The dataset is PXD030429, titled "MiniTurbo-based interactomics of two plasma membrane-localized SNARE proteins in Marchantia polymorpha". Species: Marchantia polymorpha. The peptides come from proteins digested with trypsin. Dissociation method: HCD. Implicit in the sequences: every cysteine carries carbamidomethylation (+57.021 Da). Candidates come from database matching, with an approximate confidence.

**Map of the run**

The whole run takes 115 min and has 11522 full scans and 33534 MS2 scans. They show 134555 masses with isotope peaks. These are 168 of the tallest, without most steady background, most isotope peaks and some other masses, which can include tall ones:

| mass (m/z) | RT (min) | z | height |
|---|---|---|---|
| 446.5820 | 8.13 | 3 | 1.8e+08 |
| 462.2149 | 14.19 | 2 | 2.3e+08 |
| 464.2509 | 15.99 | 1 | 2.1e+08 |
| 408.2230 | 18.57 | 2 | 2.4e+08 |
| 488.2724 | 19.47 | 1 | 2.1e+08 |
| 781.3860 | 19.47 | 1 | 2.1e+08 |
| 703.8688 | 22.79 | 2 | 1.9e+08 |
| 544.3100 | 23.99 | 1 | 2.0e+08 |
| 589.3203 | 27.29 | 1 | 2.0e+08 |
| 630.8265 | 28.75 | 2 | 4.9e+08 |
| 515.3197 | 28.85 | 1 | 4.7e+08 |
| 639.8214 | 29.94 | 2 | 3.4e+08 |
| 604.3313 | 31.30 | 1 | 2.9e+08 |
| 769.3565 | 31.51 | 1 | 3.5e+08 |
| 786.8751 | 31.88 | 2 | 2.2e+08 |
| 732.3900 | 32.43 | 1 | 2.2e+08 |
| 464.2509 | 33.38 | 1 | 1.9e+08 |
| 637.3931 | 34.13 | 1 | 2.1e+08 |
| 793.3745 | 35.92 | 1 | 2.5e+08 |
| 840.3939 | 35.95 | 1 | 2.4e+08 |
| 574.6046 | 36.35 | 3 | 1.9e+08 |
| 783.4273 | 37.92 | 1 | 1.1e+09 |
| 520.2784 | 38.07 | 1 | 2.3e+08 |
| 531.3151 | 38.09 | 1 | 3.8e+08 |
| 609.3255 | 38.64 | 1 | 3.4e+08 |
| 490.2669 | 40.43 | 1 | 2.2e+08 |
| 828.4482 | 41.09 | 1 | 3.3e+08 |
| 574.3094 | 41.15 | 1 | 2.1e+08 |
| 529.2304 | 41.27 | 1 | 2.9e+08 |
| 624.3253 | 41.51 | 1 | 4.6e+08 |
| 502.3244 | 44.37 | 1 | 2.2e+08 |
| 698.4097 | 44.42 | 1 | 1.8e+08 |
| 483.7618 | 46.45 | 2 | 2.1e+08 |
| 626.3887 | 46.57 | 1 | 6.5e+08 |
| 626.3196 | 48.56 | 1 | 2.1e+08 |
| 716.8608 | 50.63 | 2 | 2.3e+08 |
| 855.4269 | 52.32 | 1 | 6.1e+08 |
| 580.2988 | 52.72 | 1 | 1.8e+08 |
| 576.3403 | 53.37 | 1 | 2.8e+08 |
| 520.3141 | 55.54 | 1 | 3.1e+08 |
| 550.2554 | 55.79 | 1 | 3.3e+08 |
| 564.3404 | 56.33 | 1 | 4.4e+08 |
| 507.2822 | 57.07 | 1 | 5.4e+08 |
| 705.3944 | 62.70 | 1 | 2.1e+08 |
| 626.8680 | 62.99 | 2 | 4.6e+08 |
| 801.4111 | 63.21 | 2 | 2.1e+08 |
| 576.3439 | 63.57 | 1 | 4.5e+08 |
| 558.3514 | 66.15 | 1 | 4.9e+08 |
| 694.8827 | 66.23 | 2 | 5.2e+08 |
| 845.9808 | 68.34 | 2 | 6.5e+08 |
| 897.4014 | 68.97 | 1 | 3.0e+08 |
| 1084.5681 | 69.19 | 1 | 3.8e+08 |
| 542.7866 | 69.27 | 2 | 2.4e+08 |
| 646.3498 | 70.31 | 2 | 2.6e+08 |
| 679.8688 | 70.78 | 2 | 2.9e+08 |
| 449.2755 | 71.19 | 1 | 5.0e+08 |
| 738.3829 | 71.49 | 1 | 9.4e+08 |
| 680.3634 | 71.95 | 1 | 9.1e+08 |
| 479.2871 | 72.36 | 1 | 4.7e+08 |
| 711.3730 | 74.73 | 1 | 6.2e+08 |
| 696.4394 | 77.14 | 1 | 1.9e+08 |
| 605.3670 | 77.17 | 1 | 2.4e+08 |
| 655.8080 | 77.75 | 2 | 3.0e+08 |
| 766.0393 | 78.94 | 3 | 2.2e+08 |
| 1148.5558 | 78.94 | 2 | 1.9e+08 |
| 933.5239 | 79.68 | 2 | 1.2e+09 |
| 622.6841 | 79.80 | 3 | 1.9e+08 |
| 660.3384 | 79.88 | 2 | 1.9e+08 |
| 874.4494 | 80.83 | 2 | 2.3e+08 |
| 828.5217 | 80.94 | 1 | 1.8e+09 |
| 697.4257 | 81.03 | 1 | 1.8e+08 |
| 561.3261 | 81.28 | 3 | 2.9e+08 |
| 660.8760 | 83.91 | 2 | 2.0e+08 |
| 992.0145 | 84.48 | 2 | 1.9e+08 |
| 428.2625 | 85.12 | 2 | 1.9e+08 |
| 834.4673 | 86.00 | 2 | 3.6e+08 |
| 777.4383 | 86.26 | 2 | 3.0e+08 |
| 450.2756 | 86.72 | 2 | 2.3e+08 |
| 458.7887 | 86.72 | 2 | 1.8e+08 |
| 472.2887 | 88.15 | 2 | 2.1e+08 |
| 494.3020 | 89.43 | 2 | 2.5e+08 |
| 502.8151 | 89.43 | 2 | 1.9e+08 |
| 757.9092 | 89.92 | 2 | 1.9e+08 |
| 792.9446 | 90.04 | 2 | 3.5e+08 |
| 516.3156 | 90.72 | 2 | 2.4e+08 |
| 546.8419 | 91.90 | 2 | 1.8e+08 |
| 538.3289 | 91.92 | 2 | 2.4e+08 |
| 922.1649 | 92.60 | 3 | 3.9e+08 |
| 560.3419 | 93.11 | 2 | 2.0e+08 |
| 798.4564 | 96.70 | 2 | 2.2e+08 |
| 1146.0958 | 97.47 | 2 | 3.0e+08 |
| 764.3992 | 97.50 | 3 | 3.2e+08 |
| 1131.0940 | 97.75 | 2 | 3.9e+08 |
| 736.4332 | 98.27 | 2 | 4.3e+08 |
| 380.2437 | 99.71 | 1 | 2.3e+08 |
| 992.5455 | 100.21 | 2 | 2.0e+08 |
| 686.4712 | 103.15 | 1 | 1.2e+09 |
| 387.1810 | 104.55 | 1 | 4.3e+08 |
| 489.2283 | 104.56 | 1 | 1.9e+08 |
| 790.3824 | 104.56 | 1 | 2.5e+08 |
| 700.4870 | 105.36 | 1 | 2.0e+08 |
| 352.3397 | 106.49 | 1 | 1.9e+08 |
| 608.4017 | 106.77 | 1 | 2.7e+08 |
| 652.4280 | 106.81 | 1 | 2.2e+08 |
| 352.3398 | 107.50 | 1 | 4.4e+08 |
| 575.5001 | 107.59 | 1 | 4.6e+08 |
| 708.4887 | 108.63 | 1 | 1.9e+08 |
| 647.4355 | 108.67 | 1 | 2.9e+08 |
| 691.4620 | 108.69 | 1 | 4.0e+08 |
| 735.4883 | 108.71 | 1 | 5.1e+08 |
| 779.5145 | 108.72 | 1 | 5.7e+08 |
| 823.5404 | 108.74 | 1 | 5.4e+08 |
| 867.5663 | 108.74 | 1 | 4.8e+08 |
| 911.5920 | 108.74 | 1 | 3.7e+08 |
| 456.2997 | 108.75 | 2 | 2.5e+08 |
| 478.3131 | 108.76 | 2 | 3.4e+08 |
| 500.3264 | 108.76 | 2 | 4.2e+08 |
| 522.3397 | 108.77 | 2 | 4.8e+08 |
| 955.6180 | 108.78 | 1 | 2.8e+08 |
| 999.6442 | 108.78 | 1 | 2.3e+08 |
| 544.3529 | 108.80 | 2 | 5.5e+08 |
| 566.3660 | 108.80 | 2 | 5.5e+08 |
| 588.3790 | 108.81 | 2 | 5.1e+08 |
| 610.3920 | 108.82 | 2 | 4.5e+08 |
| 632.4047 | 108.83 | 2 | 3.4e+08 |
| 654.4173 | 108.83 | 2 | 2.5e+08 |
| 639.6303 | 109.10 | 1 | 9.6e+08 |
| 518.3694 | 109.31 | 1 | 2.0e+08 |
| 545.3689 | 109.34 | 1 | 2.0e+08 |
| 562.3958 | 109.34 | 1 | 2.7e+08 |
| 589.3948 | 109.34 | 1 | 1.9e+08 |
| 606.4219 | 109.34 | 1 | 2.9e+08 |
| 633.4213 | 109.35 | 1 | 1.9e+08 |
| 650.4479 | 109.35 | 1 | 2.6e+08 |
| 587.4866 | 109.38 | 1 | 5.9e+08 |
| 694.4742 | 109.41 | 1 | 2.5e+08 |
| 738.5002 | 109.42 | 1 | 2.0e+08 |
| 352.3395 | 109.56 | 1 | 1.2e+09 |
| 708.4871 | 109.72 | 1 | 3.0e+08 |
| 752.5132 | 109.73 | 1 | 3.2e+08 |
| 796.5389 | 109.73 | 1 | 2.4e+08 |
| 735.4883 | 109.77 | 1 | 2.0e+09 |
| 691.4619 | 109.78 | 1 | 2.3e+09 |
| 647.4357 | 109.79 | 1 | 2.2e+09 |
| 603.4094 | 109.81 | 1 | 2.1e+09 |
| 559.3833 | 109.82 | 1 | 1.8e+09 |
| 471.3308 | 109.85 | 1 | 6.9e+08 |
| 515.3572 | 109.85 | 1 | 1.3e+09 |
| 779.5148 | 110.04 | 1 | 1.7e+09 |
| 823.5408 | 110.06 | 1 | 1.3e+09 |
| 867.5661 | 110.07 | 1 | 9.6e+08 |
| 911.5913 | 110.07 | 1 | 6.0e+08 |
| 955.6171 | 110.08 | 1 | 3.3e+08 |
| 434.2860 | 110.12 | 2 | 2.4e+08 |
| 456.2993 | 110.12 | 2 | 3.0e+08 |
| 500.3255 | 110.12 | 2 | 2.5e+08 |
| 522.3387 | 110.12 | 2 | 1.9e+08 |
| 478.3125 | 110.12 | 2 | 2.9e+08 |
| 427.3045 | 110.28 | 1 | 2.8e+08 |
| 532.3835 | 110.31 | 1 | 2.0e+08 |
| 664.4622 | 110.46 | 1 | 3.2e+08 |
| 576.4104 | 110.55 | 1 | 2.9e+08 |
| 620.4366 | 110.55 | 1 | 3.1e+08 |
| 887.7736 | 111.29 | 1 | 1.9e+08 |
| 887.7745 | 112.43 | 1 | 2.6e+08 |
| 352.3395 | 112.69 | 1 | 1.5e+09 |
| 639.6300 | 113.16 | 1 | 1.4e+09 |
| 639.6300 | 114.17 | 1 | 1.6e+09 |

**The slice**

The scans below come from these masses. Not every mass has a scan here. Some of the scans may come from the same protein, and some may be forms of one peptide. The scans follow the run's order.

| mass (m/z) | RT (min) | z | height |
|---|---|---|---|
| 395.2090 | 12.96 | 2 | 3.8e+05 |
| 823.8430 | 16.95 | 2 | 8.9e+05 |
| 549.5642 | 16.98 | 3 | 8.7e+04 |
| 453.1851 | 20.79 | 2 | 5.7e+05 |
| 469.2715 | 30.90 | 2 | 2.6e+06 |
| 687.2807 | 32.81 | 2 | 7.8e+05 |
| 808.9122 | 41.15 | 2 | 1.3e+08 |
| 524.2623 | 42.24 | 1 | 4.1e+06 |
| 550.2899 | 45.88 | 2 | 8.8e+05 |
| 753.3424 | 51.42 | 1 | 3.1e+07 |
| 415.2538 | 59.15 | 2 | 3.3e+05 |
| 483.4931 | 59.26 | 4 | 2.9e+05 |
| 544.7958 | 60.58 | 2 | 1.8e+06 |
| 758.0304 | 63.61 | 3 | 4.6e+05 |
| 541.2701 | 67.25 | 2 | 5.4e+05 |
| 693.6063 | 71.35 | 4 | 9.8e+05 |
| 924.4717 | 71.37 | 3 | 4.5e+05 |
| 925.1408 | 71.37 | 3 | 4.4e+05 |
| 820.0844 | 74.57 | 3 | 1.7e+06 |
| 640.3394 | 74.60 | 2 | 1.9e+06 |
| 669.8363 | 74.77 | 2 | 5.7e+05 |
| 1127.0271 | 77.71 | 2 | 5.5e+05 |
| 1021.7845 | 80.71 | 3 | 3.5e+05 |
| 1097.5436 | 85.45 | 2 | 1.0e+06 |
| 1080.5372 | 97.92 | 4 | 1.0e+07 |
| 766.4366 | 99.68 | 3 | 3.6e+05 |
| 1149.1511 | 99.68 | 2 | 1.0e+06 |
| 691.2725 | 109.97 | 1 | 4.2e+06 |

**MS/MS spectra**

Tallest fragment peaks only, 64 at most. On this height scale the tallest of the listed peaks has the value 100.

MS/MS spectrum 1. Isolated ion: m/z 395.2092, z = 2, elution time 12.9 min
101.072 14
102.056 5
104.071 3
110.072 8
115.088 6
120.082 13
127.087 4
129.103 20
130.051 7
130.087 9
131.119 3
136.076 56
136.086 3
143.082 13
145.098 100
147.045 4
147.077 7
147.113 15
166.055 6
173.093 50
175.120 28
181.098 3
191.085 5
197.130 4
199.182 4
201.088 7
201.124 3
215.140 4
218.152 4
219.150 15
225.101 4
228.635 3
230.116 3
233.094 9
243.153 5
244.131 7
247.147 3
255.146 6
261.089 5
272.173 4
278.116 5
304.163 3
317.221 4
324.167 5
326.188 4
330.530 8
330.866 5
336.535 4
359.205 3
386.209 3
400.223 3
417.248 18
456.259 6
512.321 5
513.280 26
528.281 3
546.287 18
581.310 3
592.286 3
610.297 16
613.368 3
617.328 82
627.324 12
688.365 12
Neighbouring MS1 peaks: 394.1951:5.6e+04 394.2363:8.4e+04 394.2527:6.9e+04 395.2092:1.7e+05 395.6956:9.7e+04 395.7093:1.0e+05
Assigned peaks:
175.120  y_1 +R
304.163  y_2 +E
417.248  y_3 +L
546.287  y_4 +E
617.328  y_5 +A
688.365  y_6 +A
173.093  b_2 +TA
244.131  b_3 +A
400.223  y_3-NH3
528.281  y_4-H2O
145.098  a_2
386.209  prec-H2O(2+)
115.088  internal AA-CO
143.082  internal AA
201.088  internal AE
102.056  E immonium
Leading candidate: TAAELER
Match confidence: 99%
Protein: Uncharacterized protein (AXG93_3384s1200, A0A176WHL7)

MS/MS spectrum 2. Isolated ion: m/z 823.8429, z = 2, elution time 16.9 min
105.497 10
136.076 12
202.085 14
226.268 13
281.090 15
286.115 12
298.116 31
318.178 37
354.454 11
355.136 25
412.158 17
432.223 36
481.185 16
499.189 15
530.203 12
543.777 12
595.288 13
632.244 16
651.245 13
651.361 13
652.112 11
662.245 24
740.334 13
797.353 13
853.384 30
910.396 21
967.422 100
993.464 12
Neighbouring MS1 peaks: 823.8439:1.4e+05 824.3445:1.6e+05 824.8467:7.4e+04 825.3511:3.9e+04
Assigned peaks:
318.178  y_4
432.223  y_5 +N
595.288  y_6 +Y
853.384  y_10
910.396  y_11 +G
967.422  y_12 +G
202.085  b_3 +SGG
298.116  b_5-H2O
355.136  b_6-H2O
412.158  b_7-H2O
499.189  b_8-H2O
662.245  b_9-H2O
286.115  internal NGGG
136.076  Y immonium
Leading candidate: SGGGGGGSYGGGGGSYNGGGK
Match confidence: 90%
Protein: Uncharacterized protein (AXG93_1175s1590, A0A176VMH6)

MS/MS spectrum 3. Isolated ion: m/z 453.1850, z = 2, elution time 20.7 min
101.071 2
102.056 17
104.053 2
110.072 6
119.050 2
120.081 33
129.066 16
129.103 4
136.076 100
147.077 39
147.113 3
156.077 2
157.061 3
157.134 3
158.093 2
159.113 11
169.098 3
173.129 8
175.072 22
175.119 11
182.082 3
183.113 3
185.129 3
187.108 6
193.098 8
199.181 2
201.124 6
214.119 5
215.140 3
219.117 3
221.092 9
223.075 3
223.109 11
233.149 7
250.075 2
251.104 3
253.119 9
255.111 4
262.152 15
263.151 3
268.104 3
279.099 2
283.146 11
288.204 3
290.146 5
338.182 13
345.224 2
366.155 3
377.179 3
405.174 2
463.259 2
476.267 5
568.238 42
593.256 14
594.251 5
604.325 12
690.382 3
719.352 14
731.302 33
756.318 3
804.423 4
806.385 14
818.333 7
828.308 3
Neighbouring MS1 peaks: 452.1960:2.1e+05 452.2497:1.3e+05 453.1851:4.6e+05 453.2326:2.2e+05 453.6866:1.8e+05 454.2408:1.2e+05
Assigned peaks:
182.082  y_1 +Y
338.182  y_2 +R
568.238  y_4 +DD
731.302  y_5 +Y
366.155  y_5(2+)
818.333  y_6 +S
175.072  b_2 +SS
157.061  b_2-H2O
147.077  a_2
223.109  internal SY-CO
251.104  internal SY
279.099  internal YD
136.076  Y immonium
Leading candidate: SSYDDRY
Match confidence: 75%
Protein: Uncharacterized protein (AXG93_1175s1590, A0A176VMH6), if the peptide is right

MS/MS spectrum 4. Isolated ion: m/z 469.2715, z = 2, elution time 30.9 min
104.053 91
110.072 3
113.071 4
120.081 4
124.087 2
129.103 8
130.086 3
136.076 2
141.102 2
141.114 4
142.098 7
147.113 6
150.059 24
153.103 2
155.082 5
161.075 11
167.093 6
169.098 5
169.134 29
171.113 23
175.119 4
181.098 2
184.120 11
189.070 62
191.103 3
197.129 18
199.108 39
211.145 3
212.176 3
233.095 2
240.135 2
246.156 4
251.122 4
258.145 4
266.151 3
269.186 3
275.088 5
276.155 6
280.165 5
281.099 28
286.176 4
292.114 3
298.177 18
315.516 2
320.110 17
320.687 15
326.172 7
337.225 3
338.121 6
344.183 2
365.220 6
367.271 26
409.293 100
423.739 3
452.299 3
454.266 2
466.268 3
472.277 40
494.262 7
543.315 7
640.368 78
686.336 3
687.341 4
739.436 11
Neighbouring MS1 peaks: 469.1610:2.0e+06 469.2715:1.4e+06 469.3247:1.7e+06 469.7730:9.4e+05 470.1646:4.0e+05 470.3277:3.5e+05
Assigned peaks:
147.113  y_1 +K
276.155  y_2 +E
472.277  y_4 +PV
543.315  y_5 +A
640.368  y_6 +P
320.687  y_6(2+)
739.436  y_7 +V
199.108  b_2 +TP
298.177  b_3 +V
466.268  b_5 +PA
129.103  y_1-H2O
130.086  y_1-NH3
258.145  y_2-H2O
454.266  y_4-H2O
181.098  b_2-H2O
280.165  b_3-H2O
171.113  a_2
266.151  internal PAP
326.172  internal PVE
365.220  internal PVPA
494.262  internal PAPVE
Leading candidate: TPVPAPVEK
Match confidence: 99%
Protein: 60S ribosomal protein L7a (AXG93_3825s1270, A0A176W861)

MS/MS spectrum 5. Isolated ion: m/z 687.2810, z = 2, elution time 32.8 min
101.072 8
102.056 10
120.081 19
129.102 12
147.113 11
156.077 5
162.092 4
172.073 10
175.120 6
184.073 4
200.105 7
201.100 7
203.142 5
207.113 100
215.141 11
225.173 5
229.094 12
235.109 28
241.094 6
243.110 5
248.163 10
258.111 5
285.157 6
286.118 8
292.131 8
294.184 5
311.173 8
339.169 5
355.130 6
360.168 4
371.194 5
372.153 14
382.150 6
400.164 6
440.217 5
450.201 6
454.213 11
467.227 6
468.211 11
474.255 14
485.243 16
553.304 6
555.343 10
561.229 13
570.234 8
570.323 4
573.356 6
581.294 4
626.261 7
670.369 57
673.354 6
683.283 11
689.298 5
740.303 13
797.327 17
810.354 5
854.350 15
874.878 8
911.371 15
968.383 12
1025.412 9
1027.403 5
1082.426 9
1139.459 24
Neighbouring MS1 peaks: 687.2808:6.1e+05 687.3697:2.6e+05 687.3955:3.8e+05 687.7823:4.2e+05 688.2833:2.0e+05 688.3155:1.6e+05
Assigned peaks:
147.113  y_1 +K
294.184  y_2 +F
454.213  y_3 +C
626.261  y_5 +GD
683.283  y_6 +G
740.303  y_7 +G
797.327  y_8 +G
854.350  y_9 +G
911.371  y_10 +G
968.383  y_11 +G
1025.412  y_12 +G
1082.426  y_13 +G
1139.459  y_14 +G
570.234  y_14(2+)
235.109  b_2 +SF
292.131  b_3 +G
129.102  y_1-H2O
561.229  y_14-H2O(2+)
207.113  a_2
172.073  internal GGG
229.094  internal GGGG
120.081  F immonium
Leading candidate: SFGGGGGGGGGGDCFK
Match confidence: 99%
Protein: Uncharacterized protein (AXG93_1175s1590, A0A176VMH6)

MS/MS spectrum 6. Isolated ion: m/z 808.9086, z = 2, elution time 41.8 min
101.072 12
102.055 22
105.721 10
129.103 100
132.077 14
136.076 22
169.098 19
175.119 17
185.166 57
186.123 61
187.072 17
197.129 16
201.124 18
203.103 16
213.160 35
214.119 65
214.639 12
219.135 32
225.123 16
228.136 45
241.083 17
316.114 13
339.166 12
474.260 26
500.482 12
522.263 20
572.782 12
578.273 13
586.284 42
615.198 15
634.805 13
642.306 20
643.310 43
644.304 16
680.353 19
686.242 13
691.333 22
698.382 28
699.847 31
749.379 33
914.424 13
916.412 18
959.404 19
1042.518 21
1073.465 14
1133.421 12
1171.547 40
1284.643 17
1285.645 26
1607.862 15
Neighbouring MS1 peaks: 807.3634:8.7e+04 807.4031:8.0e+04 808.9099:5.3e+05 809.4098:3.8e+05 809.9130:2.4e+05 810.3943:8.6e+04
Assigned peaks: none made
Leading candidate: not identified

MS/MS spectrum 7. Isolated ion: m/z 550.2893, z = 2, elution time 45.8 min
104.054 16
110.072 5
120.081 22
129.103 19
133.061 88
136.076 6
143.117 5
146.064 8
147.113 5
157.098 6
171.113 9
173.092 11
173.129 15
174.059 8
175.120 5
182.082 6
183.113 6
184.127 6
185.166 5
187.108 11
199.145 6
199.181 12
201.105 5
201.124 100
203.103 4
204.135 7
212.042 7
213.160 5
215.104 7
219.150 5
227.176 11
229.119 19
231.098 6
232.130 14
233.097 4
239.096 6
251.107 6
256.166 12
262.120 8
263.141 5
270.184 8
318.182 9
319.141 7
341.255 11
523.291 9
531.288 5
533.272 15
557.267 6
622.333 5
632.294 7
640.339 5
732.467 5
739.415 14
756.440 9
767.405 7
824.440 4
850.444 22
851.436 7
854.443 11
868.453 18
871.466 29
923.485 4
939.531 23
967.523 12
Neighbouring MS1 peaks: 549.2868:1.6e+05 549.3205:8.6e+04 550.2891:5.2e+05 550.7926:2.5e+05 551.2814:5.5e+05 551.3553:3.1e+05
Assigned peaks:
133.061  y_1 +N
232.130  y_2 +V
756.440  y_7
871.466  y_8 +D
229.119  b_2 +DL
557.267  b_5 +DGR
767.405  b_7 +PI
868.453  b_8 +T
967.523  b_9 +V
215.104  y_2-NH3
739.415  y_7-NH3
854.443  y_8-NH3
850.444  b_8-H2O
851.436  b_8-NH3
201.124  a_2
939.531  a_9
Leading candidate: DLDGRPITVN
Match confidence: 99%
Protein: Uncharacterized protein (AXG93_1175s1590, A0A176VMH6)

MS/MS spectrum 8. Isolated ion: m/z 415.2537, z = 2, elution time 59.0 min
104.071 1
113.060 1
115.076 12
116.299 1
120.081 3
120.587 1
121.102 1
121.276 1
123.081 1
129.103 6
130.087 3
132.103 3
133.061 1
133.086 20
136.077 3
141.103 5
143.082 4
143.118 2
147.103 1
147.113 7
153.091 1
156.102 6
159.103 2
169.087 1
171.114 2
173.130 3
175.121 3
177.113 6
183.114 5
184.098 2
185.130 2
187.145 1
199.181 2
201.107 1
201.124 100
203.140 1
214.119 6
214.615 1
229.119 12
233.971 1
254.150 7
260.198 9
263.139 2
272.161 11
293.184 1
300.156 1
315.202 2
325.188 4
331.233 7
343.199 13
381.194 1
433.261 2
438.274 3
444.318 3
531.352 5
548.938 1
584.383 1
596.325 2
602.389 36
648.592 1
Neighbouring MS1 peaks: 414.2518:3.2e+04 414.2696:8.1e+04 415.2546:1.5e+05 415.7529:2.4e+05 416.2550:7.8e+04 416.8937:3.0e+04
Assigned peaks: none made
Leading candidate: unassigned

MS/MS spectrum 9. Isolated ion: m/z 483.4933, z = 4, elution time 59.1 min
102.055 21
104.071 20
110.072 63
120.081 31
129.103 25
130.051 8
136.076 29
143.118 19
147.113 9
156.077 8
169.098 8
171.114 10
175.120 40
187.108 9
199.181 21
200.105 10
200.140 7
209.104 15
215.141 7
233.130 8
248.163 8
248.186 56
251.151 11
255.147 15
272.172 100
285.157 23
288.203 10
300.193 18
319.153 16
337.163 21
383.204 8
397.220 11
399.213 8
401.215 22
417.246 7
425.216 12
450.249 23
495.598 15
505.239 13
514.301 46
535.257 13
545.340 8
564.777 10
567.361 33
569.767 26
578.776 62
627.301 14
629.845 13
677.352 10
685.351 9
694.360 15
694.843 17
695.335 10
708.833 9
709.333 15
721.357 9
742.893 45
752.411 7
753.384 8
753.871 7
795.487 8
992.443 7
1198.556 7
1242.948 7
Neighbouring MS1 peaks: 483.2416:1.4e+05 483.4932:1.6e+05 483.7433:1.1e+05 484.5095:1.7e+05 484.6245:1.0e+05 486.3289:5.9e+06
Assigned peaks:
175.120  y_1 +R
272.172  y_2 +P
401.215  y_3 +E
514.301  y_4 +L
425.216  b_4
535.257  b_9(2+)
578.776  b_10(2+) +S
627.301  b_11(2+) +P
708.833  b_12(2+) +Y
255.147  y_2-NH3
383.204  y_3-H2O
569.767  b_10-H2O(2+)
397.220  a_4
251.151  internal LH
102.055  E immonium
110.072  H immonium
120.081  F immonium
136.076  Y immonium
709.333  b_12(2+) iso1
Leading candidate: SSLHPFRDESPYLEPR with an M+1 precursor
Match confidence: 99%
Protein: Pirin-like protein (AXG93_4368s1170, A0A176VXX6)

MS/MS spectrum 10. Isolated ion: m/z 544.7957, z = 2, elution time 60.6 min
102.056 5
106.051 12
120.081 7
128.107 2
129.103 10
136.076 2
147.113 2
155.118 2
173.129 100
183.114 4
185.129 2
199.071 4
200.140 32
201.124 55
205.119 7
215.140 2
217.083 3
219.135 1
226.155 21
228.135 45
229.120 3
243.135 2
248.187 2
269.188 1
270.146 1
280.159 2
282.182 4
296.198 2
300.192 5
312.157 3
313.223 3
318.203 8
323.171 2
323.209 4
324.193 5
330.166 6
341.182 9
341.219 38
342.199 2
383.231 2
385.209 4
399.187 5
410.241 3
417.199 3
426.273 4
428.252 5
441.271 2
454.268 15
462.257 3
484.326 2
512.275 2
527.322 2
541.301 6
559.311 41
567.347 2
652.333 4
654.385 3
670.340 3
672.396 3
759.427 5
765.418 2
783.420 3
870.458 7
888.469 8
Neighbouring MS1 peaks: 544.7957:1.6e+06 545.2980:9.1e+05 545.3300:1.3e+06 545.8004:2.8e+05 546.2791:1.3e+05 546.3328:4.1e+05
Assigned peaks:
106.051  y_1 +S
219.135  y_2 +L
462.257  y_4 +KD
559.311  y_5 +P
280.159  y_5(2+)
672.396  y_6 +L
759.427  y_7 +S
888.469  y_8 +E
201.124  b_2 +SL
330.166  b_3 +E
417.199  b_4 +S
870.458  b_8
541.301  y_5-H2O
654.385  y_6-H2O
183.114  b_2-H2O
312.157  b_3-H2O
399.187  b_4-H2O
512.275  b_5-H2O
173.129  a_2
199.071  internal ES-H2O
215.140  internal LE-CO
217.083  internal ES
226.155  internal PK
229.120  internal DL
243.135  internal LE
341.182  internal PKD
426.273  internal SLPK
454.268  internal LPKD
102.056  E immonium
Leading candidate: SLESLPKDLS
Match confidence: 99%
Protein: Uncharacterized protein (AXG93_3384s1200, A0A176WHL7)

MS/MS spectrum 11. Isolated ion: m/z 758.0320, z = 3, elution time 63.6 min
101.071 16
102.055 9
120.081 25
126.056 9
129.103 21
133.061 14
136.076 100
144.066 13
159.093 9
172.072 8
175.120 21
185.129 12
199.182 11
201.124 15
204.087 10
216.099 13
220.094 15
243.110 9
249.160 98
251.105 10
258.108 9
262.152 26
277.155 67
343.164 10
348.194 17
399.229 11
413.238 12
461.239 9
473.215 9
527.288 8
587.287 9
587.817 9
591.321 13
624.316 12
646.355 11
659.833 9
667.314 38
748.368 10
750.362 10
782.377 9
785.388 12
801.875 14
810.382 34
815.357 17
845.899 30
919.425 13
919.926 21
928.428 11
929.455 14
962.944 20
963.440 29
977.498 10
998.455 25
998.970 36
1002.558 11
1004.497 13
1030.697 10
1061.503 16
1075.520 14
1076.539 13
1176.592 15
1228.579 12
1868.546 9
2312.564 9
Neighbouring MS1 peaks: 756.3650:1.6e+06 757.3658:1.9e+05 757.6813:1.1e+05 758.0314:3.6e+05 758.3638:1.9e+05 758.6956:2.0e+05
Assigned peaks:
175.120  y_1 +R
1004.497  y_9
1075.520  y_10 +A
1176.592  y_11 +T
624.316  y_12(2+) +A
659.833  y_13(2+) +A
810.382  y_16(2+) +GED
845.899  y_17(2+) +A
919.425  y_18(2+) +F
962.944  y_19(2+) +S
998.455  y_20(2+) +A
277.155  b_2 +YL
348.194  b_3 +A
801.875  y_16-NH3(2+)
249.160  a_2
185.129  internal LA
258.108  internal AGE
102.055  E immonium
120.081  F immonium
136.076  Y immonium
919.926  y_18(2+) iso1
963.440  y_19(2+) iso1
Leading candidate: YLASFAGEDAATASEAKEDAVR
Match confidence: 99%
Protein: Eukaryotic translation initiation factor 3 subunit M (AXG93_4123s1330, A0A176WJM5)

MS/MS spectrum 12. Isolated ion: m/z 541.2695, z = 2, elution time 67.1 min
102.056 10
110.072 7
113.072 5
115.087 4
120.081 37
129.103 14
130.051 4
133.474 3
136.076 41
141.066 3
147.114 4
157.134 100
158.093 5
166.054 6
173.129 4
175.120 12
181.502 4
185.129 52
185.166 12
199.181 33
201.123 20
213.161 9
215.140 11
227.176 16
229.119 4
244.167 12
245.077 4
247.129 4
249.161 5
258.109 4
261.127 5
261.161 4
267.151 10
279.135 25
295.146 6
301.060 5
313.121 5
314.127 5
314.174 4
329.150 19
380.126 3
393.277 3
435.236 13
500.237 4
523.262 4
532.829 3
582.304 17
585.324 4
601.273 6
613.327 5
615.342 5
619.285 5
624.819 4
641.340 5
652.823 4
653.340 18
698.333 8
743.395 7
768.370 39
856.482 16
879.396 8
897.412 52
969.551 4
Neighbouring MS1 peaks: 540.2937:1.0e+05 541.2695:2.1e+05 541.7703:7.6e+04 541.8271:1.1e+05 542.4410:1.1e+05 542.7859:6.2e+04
Assigned peaks:
279.135  y_2 +PY
435.236  y_3 +R
582.304  y_4 +F
653.340  y_5 +A
768.370  y_6 +D
897.412  y_7 +E
185.129  b_2 +AL
314.174  b_3 +E
500.237  b_5 +DA
879.396  y_7-H2O
157.134  a_2
245.077  internal ED
102.056  E immonium
120.081  F immonium
136.076  Y immonium
Leading candidate: ALEDAFRPY
Match confidence: 99%
Protein: Uncharacterized protein (AXG93_1175s1590, A0A176VMH6)

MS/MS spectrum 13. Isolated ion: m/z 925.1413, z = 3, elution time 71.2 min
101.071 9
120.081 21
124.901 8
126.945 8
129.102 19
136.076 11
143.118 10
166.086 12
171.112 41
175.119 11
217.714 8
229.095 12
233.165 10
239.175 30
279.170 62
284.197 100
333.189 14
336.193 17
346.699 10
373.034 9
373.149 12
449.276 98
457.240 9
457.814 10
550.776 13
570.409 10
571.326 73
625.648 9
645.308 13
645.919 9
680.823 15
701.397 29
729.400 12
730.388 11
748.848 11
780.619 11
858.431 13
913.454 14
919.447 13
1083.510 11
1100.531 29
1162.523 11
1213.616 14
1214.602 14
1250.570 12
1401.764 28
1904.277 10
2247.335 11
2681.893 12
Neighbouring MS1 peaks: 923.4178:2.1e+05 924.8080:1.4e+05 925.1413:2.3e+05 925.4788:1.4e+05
Assigned peaks:
175.119  y_1 +R
333.189  y_3 +GT
729.400  y_7
858.431  y_8 +E
1100.531  y_10 +NQ
550.776  y_10(2+)
1213.616  y_11 +I
229.095  b_2 +NN
373.149  b_4 +GS
645.308  b_12(2+)
680.823  b_13(2+) +A
1083.510  y_10-NH3
101.071  Q immonium
120.081  F immonium
Leading candidate: NNGSIIKFDDNAAVVINQEGNPKGTR with an M+2 precursor
Match confidence: 90%
Protein: Large ribosomal subunit protein uL14c (rpl14, P06381)

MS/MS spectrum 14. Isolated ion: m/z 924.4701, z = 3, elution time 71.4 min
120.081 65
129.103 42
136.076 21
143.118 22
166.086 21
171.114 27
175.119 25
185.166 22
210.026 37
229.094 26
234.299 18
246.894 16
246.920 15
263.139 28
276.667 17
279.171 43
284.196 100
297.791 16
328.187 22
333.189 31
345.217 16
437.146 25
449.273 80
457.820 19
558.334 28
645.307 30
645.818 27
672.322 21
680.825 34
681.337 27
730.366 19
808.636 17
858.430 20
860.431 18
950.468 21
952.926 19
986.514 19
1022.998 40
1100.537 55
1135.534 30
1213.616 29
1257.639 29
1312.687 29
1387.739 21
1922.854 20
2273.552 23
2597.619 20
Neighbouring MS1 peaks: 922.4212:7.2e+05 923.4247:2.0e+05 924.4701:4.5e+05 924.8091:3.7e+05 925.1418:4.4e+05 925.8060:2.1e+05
Assigned peaks:
175.119  y_1 +R
333.189  y_3 +GT
558.334  y_5 +PK
858.430  y_8 +EGN
986.514  y_9 +Q
1100.537  y_10 +N
1213.616  y_11 +I
1312.687  y_12 +V
1022.998  y_19(2+)
229.094  b_2 +NN
645.307  b_12(2+)
680.825  b_13(2+) +A
730.366  b_14(2+) +V
672.322  b_13-NH3(2+)
120.081  F immonium
Leading candidate: NNGSIIKFDDNAAVVINQEGNPKGTR
Match confidence: 90%
Protein: Large ribosomal subunit protein uL14c (rpl14, P06381)

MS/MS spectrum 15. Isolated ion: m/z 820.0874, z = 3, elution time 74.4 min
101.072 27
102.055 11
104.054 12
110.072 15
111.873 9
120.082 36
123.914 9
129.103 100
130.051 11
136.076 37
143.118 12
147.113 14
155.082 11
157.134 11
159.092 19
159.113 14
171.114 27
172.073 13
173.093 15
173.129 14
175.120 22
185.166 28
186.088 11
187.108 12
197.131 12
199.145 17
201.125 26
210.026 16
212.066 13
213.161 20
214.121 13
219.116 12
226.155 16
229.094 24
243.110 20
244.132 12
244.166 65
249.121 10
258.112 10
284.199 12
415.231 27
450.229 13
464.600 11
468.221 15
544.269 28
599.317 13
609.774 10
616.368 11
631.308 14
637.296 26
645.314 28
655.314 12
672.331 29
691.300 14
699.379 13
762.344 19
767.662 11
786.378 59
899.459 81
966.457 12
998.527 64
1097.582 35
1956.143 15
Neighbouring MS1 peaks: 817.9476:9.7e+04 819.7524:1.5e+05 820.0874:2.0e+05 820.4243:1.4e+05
Assigned peaks:
147.113  y_1 +K
244.166  y_2 +P
415.231  y_4 +GN
544.269  y_5 +E
672.331  y_6 +Q
786.378  y_7 +N
899.459  y_8 +I
450.229  y_8(2+)
998.527  y_9 +V
1097.582  y_10 +V
229.094  b_2 +NN
599.317  b_6
645.314  b_12(2+)
129.103  y_1-H2O
226.155  y_2-H2O
655.314  y_6-NH3
212.066  b_2-NH3
468.221  b_5-H2O
143.118  internal AV-CO
171.114  internal AV
172.073  internal NG
173.129  internal SI-CO
185.166  internal VI-CO
186.088  internal NA
199.145  internal VV
201.125  internal SI
213.161  internal VI
243.110  internal NQ
101.072  Q immonium
102.055  E immonium
120.082  F immonium
Leading candidate: NNGSIIKFDDNAAVVINQEGNPK with an M+1 precursor
Match confidence: 99%
Protein: Large ribosomal subunit protein uL14c (rpl14, P06381)

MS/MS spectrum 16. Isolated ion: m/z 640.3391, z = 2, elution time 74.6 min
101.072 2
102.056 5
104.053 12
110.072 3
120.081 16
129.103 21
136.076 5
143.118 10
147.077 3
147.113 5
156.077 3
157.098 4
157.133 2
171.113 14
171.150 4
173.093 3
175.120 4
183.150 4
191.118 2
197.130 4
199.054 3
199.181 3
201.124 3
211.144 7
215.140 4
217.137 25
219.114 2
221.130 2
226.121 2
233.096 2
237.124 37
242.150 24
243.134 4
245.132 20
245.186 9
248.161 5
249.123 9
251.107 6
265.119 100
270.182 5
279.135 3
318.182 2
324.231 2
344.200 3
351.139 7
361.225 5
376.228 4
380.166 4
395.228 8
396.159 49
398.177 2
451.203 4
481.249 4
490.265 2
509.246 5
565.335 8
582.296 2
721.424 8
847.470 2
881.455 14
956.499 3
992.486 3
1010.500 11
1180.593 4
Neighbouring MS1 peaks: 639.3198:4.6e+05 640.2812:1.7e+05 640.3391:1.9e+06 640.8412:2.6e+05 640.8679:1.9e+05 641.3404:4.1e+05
Assigned peaks:
147.113  y_1 +K
248.161  y_2 +T
395.228  y_3 +F
565.335  y_5 +GI
721.424  y_7 +GV
881.455  y_8 +C
1010.500  y_9 +E
1180.593  y_11 +GI
157.098  b_2 +VG
270.182  b_3 +I
992.486  y_9-H2O
582.296  y_11-NH3(2+)
129.103  a_2
318.182  internal GIF
102.056  E immonium
120.081  F immonium
Leading candidate: VGIECGVGIFTK
Match confidence: 99%
Protein: Uncharacterized protein (AXG93_3384s1200, A0A176WHL7)

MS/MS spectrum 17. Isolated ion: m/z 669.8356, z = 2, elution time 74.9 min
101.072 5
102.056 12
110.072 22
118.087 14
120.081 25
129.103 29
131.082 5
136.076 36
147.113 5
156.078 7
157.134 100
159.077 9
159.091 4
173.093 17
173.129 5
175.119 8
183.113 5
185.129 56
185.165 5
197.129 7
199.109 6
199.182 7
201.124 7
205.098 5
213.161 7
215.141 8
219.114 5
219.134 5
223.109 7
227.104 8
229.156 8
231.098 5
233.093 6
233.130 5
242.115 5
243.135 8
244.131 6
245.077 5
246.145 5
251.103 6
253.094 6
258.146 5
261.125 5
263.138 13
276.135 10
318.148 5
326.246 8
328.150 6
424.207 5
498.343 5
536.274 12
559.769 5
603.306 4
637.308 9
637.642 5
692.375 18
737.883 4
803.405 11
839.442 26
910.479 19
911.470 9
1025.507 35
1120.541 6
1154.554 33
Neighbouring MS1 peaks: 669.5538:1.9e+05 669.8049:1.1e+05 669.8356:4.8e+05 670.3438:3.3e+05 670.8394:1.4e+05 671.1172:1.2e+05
Relative to scan 12, this peptide measures about 257.13 Da heavier. Recurring here: that scan's b_2. Moved by the same mass: that scan's y_2 to 536.274 (y_5 here), y_3 to 692.375 (y_6 here), y_4 to 839.442 (y_7 here), y_5 to 910.479 (y_8 here), y_6 to 1025.507 (y_9 here).
Assigned peaks:
118.087  y_1 +V
219.134  y_2 +T
536.274  y_5 +PYG
692.375  y_6 +R
839.442  y_7 +F
910.479  y_8 +A
1025.507  y_9 +D
1154.554  y_10 +E
185.129  b_2 +AL
803.405  b_7
1120.541  b_10 +PYG
201.124  y_2-H2O
258.146  y_3-H2O
157.134  a_2
131.082  internal GT-CO
159.077  internal GT
215.141  internal LE-CO
219.114  internal AF
233.130  internal PY-CO
243.135  internal LE
245.077  internal ED
261.125  internal PY
318.148  internal PYG
102.056  E immonium
120.081  F immonium
136.076  Y immonium
Leading candidate: ALEDAFRPYGTV
Match confidence: 99%
Protein: Uncharacterized protein (AXG93_1175s1590, A0A176VMH6)

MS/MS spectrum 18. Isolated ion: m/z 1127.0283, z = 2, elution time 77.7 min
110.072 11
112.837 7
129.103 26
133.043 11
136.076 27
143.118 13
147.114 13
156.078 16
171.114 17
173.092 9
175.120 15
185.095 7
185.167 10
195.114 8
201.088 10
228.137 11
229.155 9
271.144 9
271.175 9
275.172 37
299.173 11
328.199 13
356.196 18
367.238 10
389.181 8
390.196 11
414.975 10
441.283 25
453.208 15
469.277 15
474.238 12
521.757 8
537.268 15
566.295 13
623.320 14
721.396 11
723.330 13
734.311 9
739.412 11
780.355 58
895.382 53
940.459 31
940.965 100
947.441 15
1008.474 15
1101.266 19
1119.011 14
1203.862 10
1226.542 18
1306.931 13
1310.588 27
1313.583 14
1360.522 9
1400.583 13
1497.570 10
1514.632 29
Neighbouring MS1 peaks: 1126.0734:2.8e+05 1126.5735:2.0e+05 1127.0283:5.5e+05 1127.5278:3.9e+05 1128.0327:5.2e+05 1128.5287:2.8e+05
Assigned peaks:
147.114  y_1 +K
275.172  y_3 +GA
390.196  y_4 +D
537.268  y_5 +F
723.330  y_7 +GE
780.355  y_8 +G
895.382  y_9 +D
1008.474  y_10 +I
1226.542  y_12 +SM
1313.583  y_13 +S
1400.583  y_14 +S
1514.632  y_15 +N
171.114  b_2 +GL
299.173  b_4 +AG
356.196  b_5 +G
469.277  b_6 +L
739.412  b_9 +NGV
129.103  y_1-H2O
566.295  b_7-NH3
623.320  b_8-NH3
721.396  b_9-H2O
143.118  a_2
328.199  a_5
441.283  a_6
228.137  internal LN
Leading candidate: GLAGGLNGVNSSSMIDGGEFDGAK
Match confidence: 99%
Protein: NADPH-protochlorophyllide oxidoreductase (AXG93_3825s1070, A0A176W842)

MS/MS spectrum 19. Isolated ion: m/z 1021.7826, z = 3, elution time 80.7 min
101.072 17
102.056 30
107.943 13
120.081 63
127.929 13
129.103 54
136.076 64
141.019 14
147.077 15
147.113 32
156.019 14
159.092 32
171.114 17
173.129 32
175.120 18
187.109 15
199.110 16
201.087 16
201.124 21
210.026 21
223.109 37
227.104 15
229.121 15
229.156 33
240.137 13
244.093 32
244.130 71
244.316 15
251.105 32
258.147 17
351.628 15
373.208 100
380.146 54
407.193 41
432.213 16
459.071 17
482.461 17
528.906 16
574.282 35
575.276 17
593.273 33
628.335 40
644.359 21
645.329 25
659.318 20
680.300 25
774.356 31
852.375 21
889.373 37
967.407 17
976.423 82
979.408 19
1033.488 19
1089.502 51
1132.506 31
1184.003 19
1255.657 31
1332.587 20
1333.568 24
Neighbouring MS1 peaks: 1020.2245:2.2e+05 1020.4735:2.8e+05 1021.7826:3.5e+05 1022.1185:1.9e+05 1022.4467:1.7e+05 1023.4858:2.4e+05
Assigned peaks:
147.113  y_1 +K
373.208  y_3 +PE
187.109  y_3(2+)
574.282  y_5 +SN
645.329  y_6 +A
774.356  y_7 +E
889.373  y_8 +D
976.423  y_9 +S
1089.502  y_10 +L
1332.587  y_12 +NE
244.130  b_3 +SGV
407.193  b_4 +Y
593.273  b_5 +W
680.300  b_6 +S
129.103  y_1-H2O
258.147  y_2-H2O
173.129  internal LS-CO
199.110  internal PE-CO
201.087  internal EA
201.124  internal LS
227.104  internal PE
244.093  internal EN
102.056  E immonium
120.081  F immonium
136.076  Y immonium
159.092  W immonium
Leading candidate: SGVYWSWNKDSGSFENELSDEASNPEK with an M+1 precursor
Match confidence: 95%
Protein: NADPH-protochlorophyllide oxidoreductase (AXG93_3825s1070, A0A176W842)

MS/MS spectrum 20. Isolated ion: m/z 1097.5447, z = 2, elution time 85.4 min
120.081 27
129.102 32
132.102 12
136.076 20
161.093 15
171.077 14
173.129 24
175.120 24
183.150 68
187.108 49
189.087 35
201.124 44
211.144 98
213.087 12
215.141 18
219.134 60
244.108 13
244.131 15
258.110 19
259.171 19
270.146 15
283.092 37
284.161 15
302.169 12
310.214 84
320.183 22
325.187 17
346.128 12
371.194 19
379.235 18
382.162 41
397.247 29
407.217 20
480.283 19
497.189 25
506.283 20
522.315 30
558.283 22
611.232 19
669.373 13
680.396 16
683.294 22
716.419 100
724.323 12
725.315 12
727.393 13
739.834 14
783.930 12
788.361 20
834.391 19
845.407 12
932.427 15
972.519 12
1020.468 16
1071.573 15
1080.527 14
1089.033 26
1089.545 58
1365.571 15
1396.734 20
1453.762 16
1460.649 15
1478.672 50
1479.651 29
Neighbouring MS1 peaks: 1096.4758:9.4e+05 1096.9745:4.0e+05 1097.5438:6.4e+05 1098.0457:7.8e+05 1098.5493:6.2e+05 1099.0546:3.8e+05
Assigned peaks:
132.102  y_1 +L
219.134  y_2 +S
320.183  y_3 +T
407.217  y_4 +S
506.283  y_5 +V
716.419  y_7 +PI
201.124  b_2 +SL
558.283  b_5 +DKN
834.391  b_7 +FE
1020.468  b_9 +GE
1365.571  b_12 +TED
683.294  b_12(2+)
1478.672  b_13 +I
739.834  b_13(2+)
788.361  b_14(2+) +P
302.169  y_3-H2O
1460.649  b_13-H2O
173.129  a_2
1089.033  prec-NH3(2+)
310.214  internal PIV
346.128  internal TED
397.247  internal PIVS
120.081  F immonium
Leading candidate: SLDKNFEGETEDIPIVSTSL
Match confidence: 99%
Protein: Uncharacterized protein (AXG93_3384s1200, A0A176WHL7)

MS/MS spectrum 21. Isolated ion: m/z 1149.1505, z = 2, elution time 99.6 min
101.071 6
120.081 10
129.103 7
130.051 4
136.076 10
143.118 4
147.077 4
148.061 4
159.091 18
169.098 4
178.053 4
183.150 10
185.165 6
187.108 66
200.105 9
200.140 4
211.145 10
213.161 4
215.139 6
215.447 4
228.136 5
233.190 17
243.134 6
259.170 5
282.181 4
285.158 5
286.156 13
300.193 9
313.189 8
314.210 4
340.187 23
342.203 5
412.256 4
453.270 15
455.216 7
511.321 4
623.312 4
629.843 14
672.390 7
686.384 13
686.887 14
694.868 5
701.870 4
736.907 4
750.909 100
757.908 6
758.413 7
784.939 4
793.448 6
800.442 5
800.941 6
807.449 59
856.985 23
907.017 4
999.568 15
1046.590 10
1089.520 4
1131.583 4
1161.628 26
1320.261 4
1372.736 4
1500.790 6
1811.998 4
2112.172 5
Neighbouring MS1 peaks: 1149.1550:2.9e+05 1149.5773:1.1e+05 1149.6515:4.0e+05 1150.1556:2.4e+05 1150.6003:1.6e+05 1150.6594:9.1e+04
Assigned peaks:
187.108  y_2 +PA
300.193  y_3 +L
200.105  b_2 +AQ
313.189  b_3 +L
412.256  b_4 +V
511.321  b_5 +V
1046.590  b_10
1161.628  b_11 +D
629.843  b_12(2+) +P
686.384  b_13(2+) +I
1500.790  b_14 +E
750.909  b_14(2+)
807.449  b_15(2+) +L
856.985  b_16(2+) +V
1811.998  b_17 +V
999.568  b_18(2+) +W
169.098  y_2-H2O
282.181  y_3-H2O
183.150  internal PI-CO
185.165  internal LV-CO
211.145  internal PI
213.161  internal LV
215.139  internal IE-CO
243.134  internal IE
286.156  internal VW
340.187  internal PIE
342.203  internal ELV
453.270  internal PIEL
455.216  internal DPIE
101.071  Q immonium
159.091  W immonium
686.887  b_13(2+) iso1
Leading candidate: AQLVVIAHDVDPIELVVWLPA
Match confidence: 99%
Protein: 60S ribosomal protein L7a (AXG93_3825s1270, A0A176W861)

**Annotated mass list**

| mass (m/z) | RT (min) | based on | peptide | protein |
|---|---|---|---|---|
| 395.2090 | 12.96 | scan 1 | TAAELER | Uncharacterized protein (A0A176WHL7) |
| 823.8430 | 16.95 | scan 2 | SGGGGGGSYGGGGGSYNGGGK | Uncharacterized protein (A0A176VMH6) |
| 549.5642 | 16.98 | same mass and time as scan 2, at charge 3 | SGGGGGGSYGGGGGSYNGGGK | Uncharacterized protein (A0A176VMH6) |
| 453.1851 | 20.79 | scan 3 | SSYDDRY (uncertain) | Uncharacterized protein (A0A176VMH6), if the peptide is right |
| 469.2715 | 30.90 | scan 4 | TPVPAPVEK | 60S ribosomal protein L7a (A0A176W861) |
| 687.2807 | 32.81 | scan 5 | SFGGGGGGGGGGDCFK | Uncharacterized protein (A0A176VMH6) |
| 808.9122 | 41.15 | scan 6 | unlabelled | - |
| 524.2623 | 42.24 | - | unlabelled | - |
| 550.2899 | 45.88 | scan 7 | DLDGRPITVN | Uncharacterized protein (A0A176VMH6) |
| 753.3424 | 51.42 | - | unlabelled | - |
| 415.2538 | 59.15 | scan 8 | unlabelled | - |
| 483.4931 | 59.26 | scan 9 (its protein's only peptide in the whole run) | SSLHPFRDESPYLEPR with an M+1 precursor | Pirin-like protein (A0A176VXX6) (rests on one peptide) |
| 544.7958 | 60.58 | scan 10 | SLESLPKDLS | Uncharacterized protein (A0A176WHL7) |
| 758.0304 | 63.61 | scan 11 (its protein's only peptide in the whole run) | YLASFAGEDAATASEAKEDAVR | Eukaryotic translation initiation factor 3 subunit M (A0A176WJM5) (rests on one peptide) |
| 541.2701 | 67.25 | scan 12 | ALEDAFRPY | Uncharacterized protein (A0A176VMH6) |
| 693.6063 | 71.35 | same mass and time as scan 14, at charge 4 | NNGSIIKFDDNAAVVINQEGNPKGTR | rpl14 |
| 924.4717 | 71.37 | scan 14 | NNGSIIKFDDNAAVVINQEGNPKGTR | rpl14 |
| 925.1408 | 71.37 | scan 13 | NNGSIIKFDDNAAVVINQEGNPKGTR with an M+2 precursor | rpl14 |
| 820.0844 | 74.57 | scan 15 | NNGSIIKFDDNAAVVINQEGNPK with an M+1 precursor | rpl14 |
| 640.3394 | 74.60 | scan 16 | VGIECGVGIFTK | Uncharacterized protein (A0A176WHL7) |
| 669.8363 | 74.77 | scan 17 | ALEDAFRPYGTV | Uncharacterized protein (A0A176VMH6) |
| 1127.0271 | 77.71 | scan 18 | GLAGGLNGVNSSSMIDGGEFDGAK | NADPH-protochlorophyllide oxidoreductase (A0A176W842) |
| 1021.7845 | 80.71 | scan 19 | SGVYWSWNKDSGSFENELSDEASNPEK with an M+1 precursor | NADPH-protochlorophyllide oxidoreductase (A0A176W842) |
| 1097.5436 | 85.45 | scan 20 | SLDKNFEGETEDIPIVSTSL | Uncharacterized protein (A0A176WHL7) |
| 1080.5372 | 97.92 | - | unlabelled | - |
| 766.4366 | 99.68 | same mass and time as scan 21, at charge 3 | AQLVVIAHDVDPIELVVWLPA | 60S ribosomal protein L7a (A0A176W861) |
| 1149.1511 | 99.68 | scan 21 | AQLVVIAHDVDPIELVVWLPA | 60S ribosomal protein L7a (A0A176W861) |
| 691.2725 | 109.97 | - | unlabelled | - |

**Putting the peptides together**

- Scans 1, 10, 16 and 20: 4 peptides of Uncharacterized protein (AXG93_3384s1200, A0A176WHL7). These scans cover residues 147-156, 204-215, 285-291 and 399-418 of its 489 residues.
- Scans 2, 5, 7, 12 and 17: 5 peptides of Uncharacterized protein (AXG93_1175s1590, A0A176VMH6). These scans cover residues 22-33, 116-125 and 131-167 of its 304 residues. Scan 3 may belong here too.
- Scans 4 and 21: 2 peptides of 60S ribosomal protein L7a (AXG93_3825s1270, A0A176W861). These scans cover residues 10-18 and 149-169 of its 263 residues.
- Scans 13, 14 and 15: 2 peptides of Large ribosomal subunit protein uL14c (rpl14, P06381). These scans cover residues 72-97 of its 122 residues.
- Scans 18 and 19: 2 peptides of NADPH-protochlorophyllide oxidoreductase (AXG93_3825s1070, A0A176W842). These scans cover residues 252-275 and 361-387 of its 402 residues.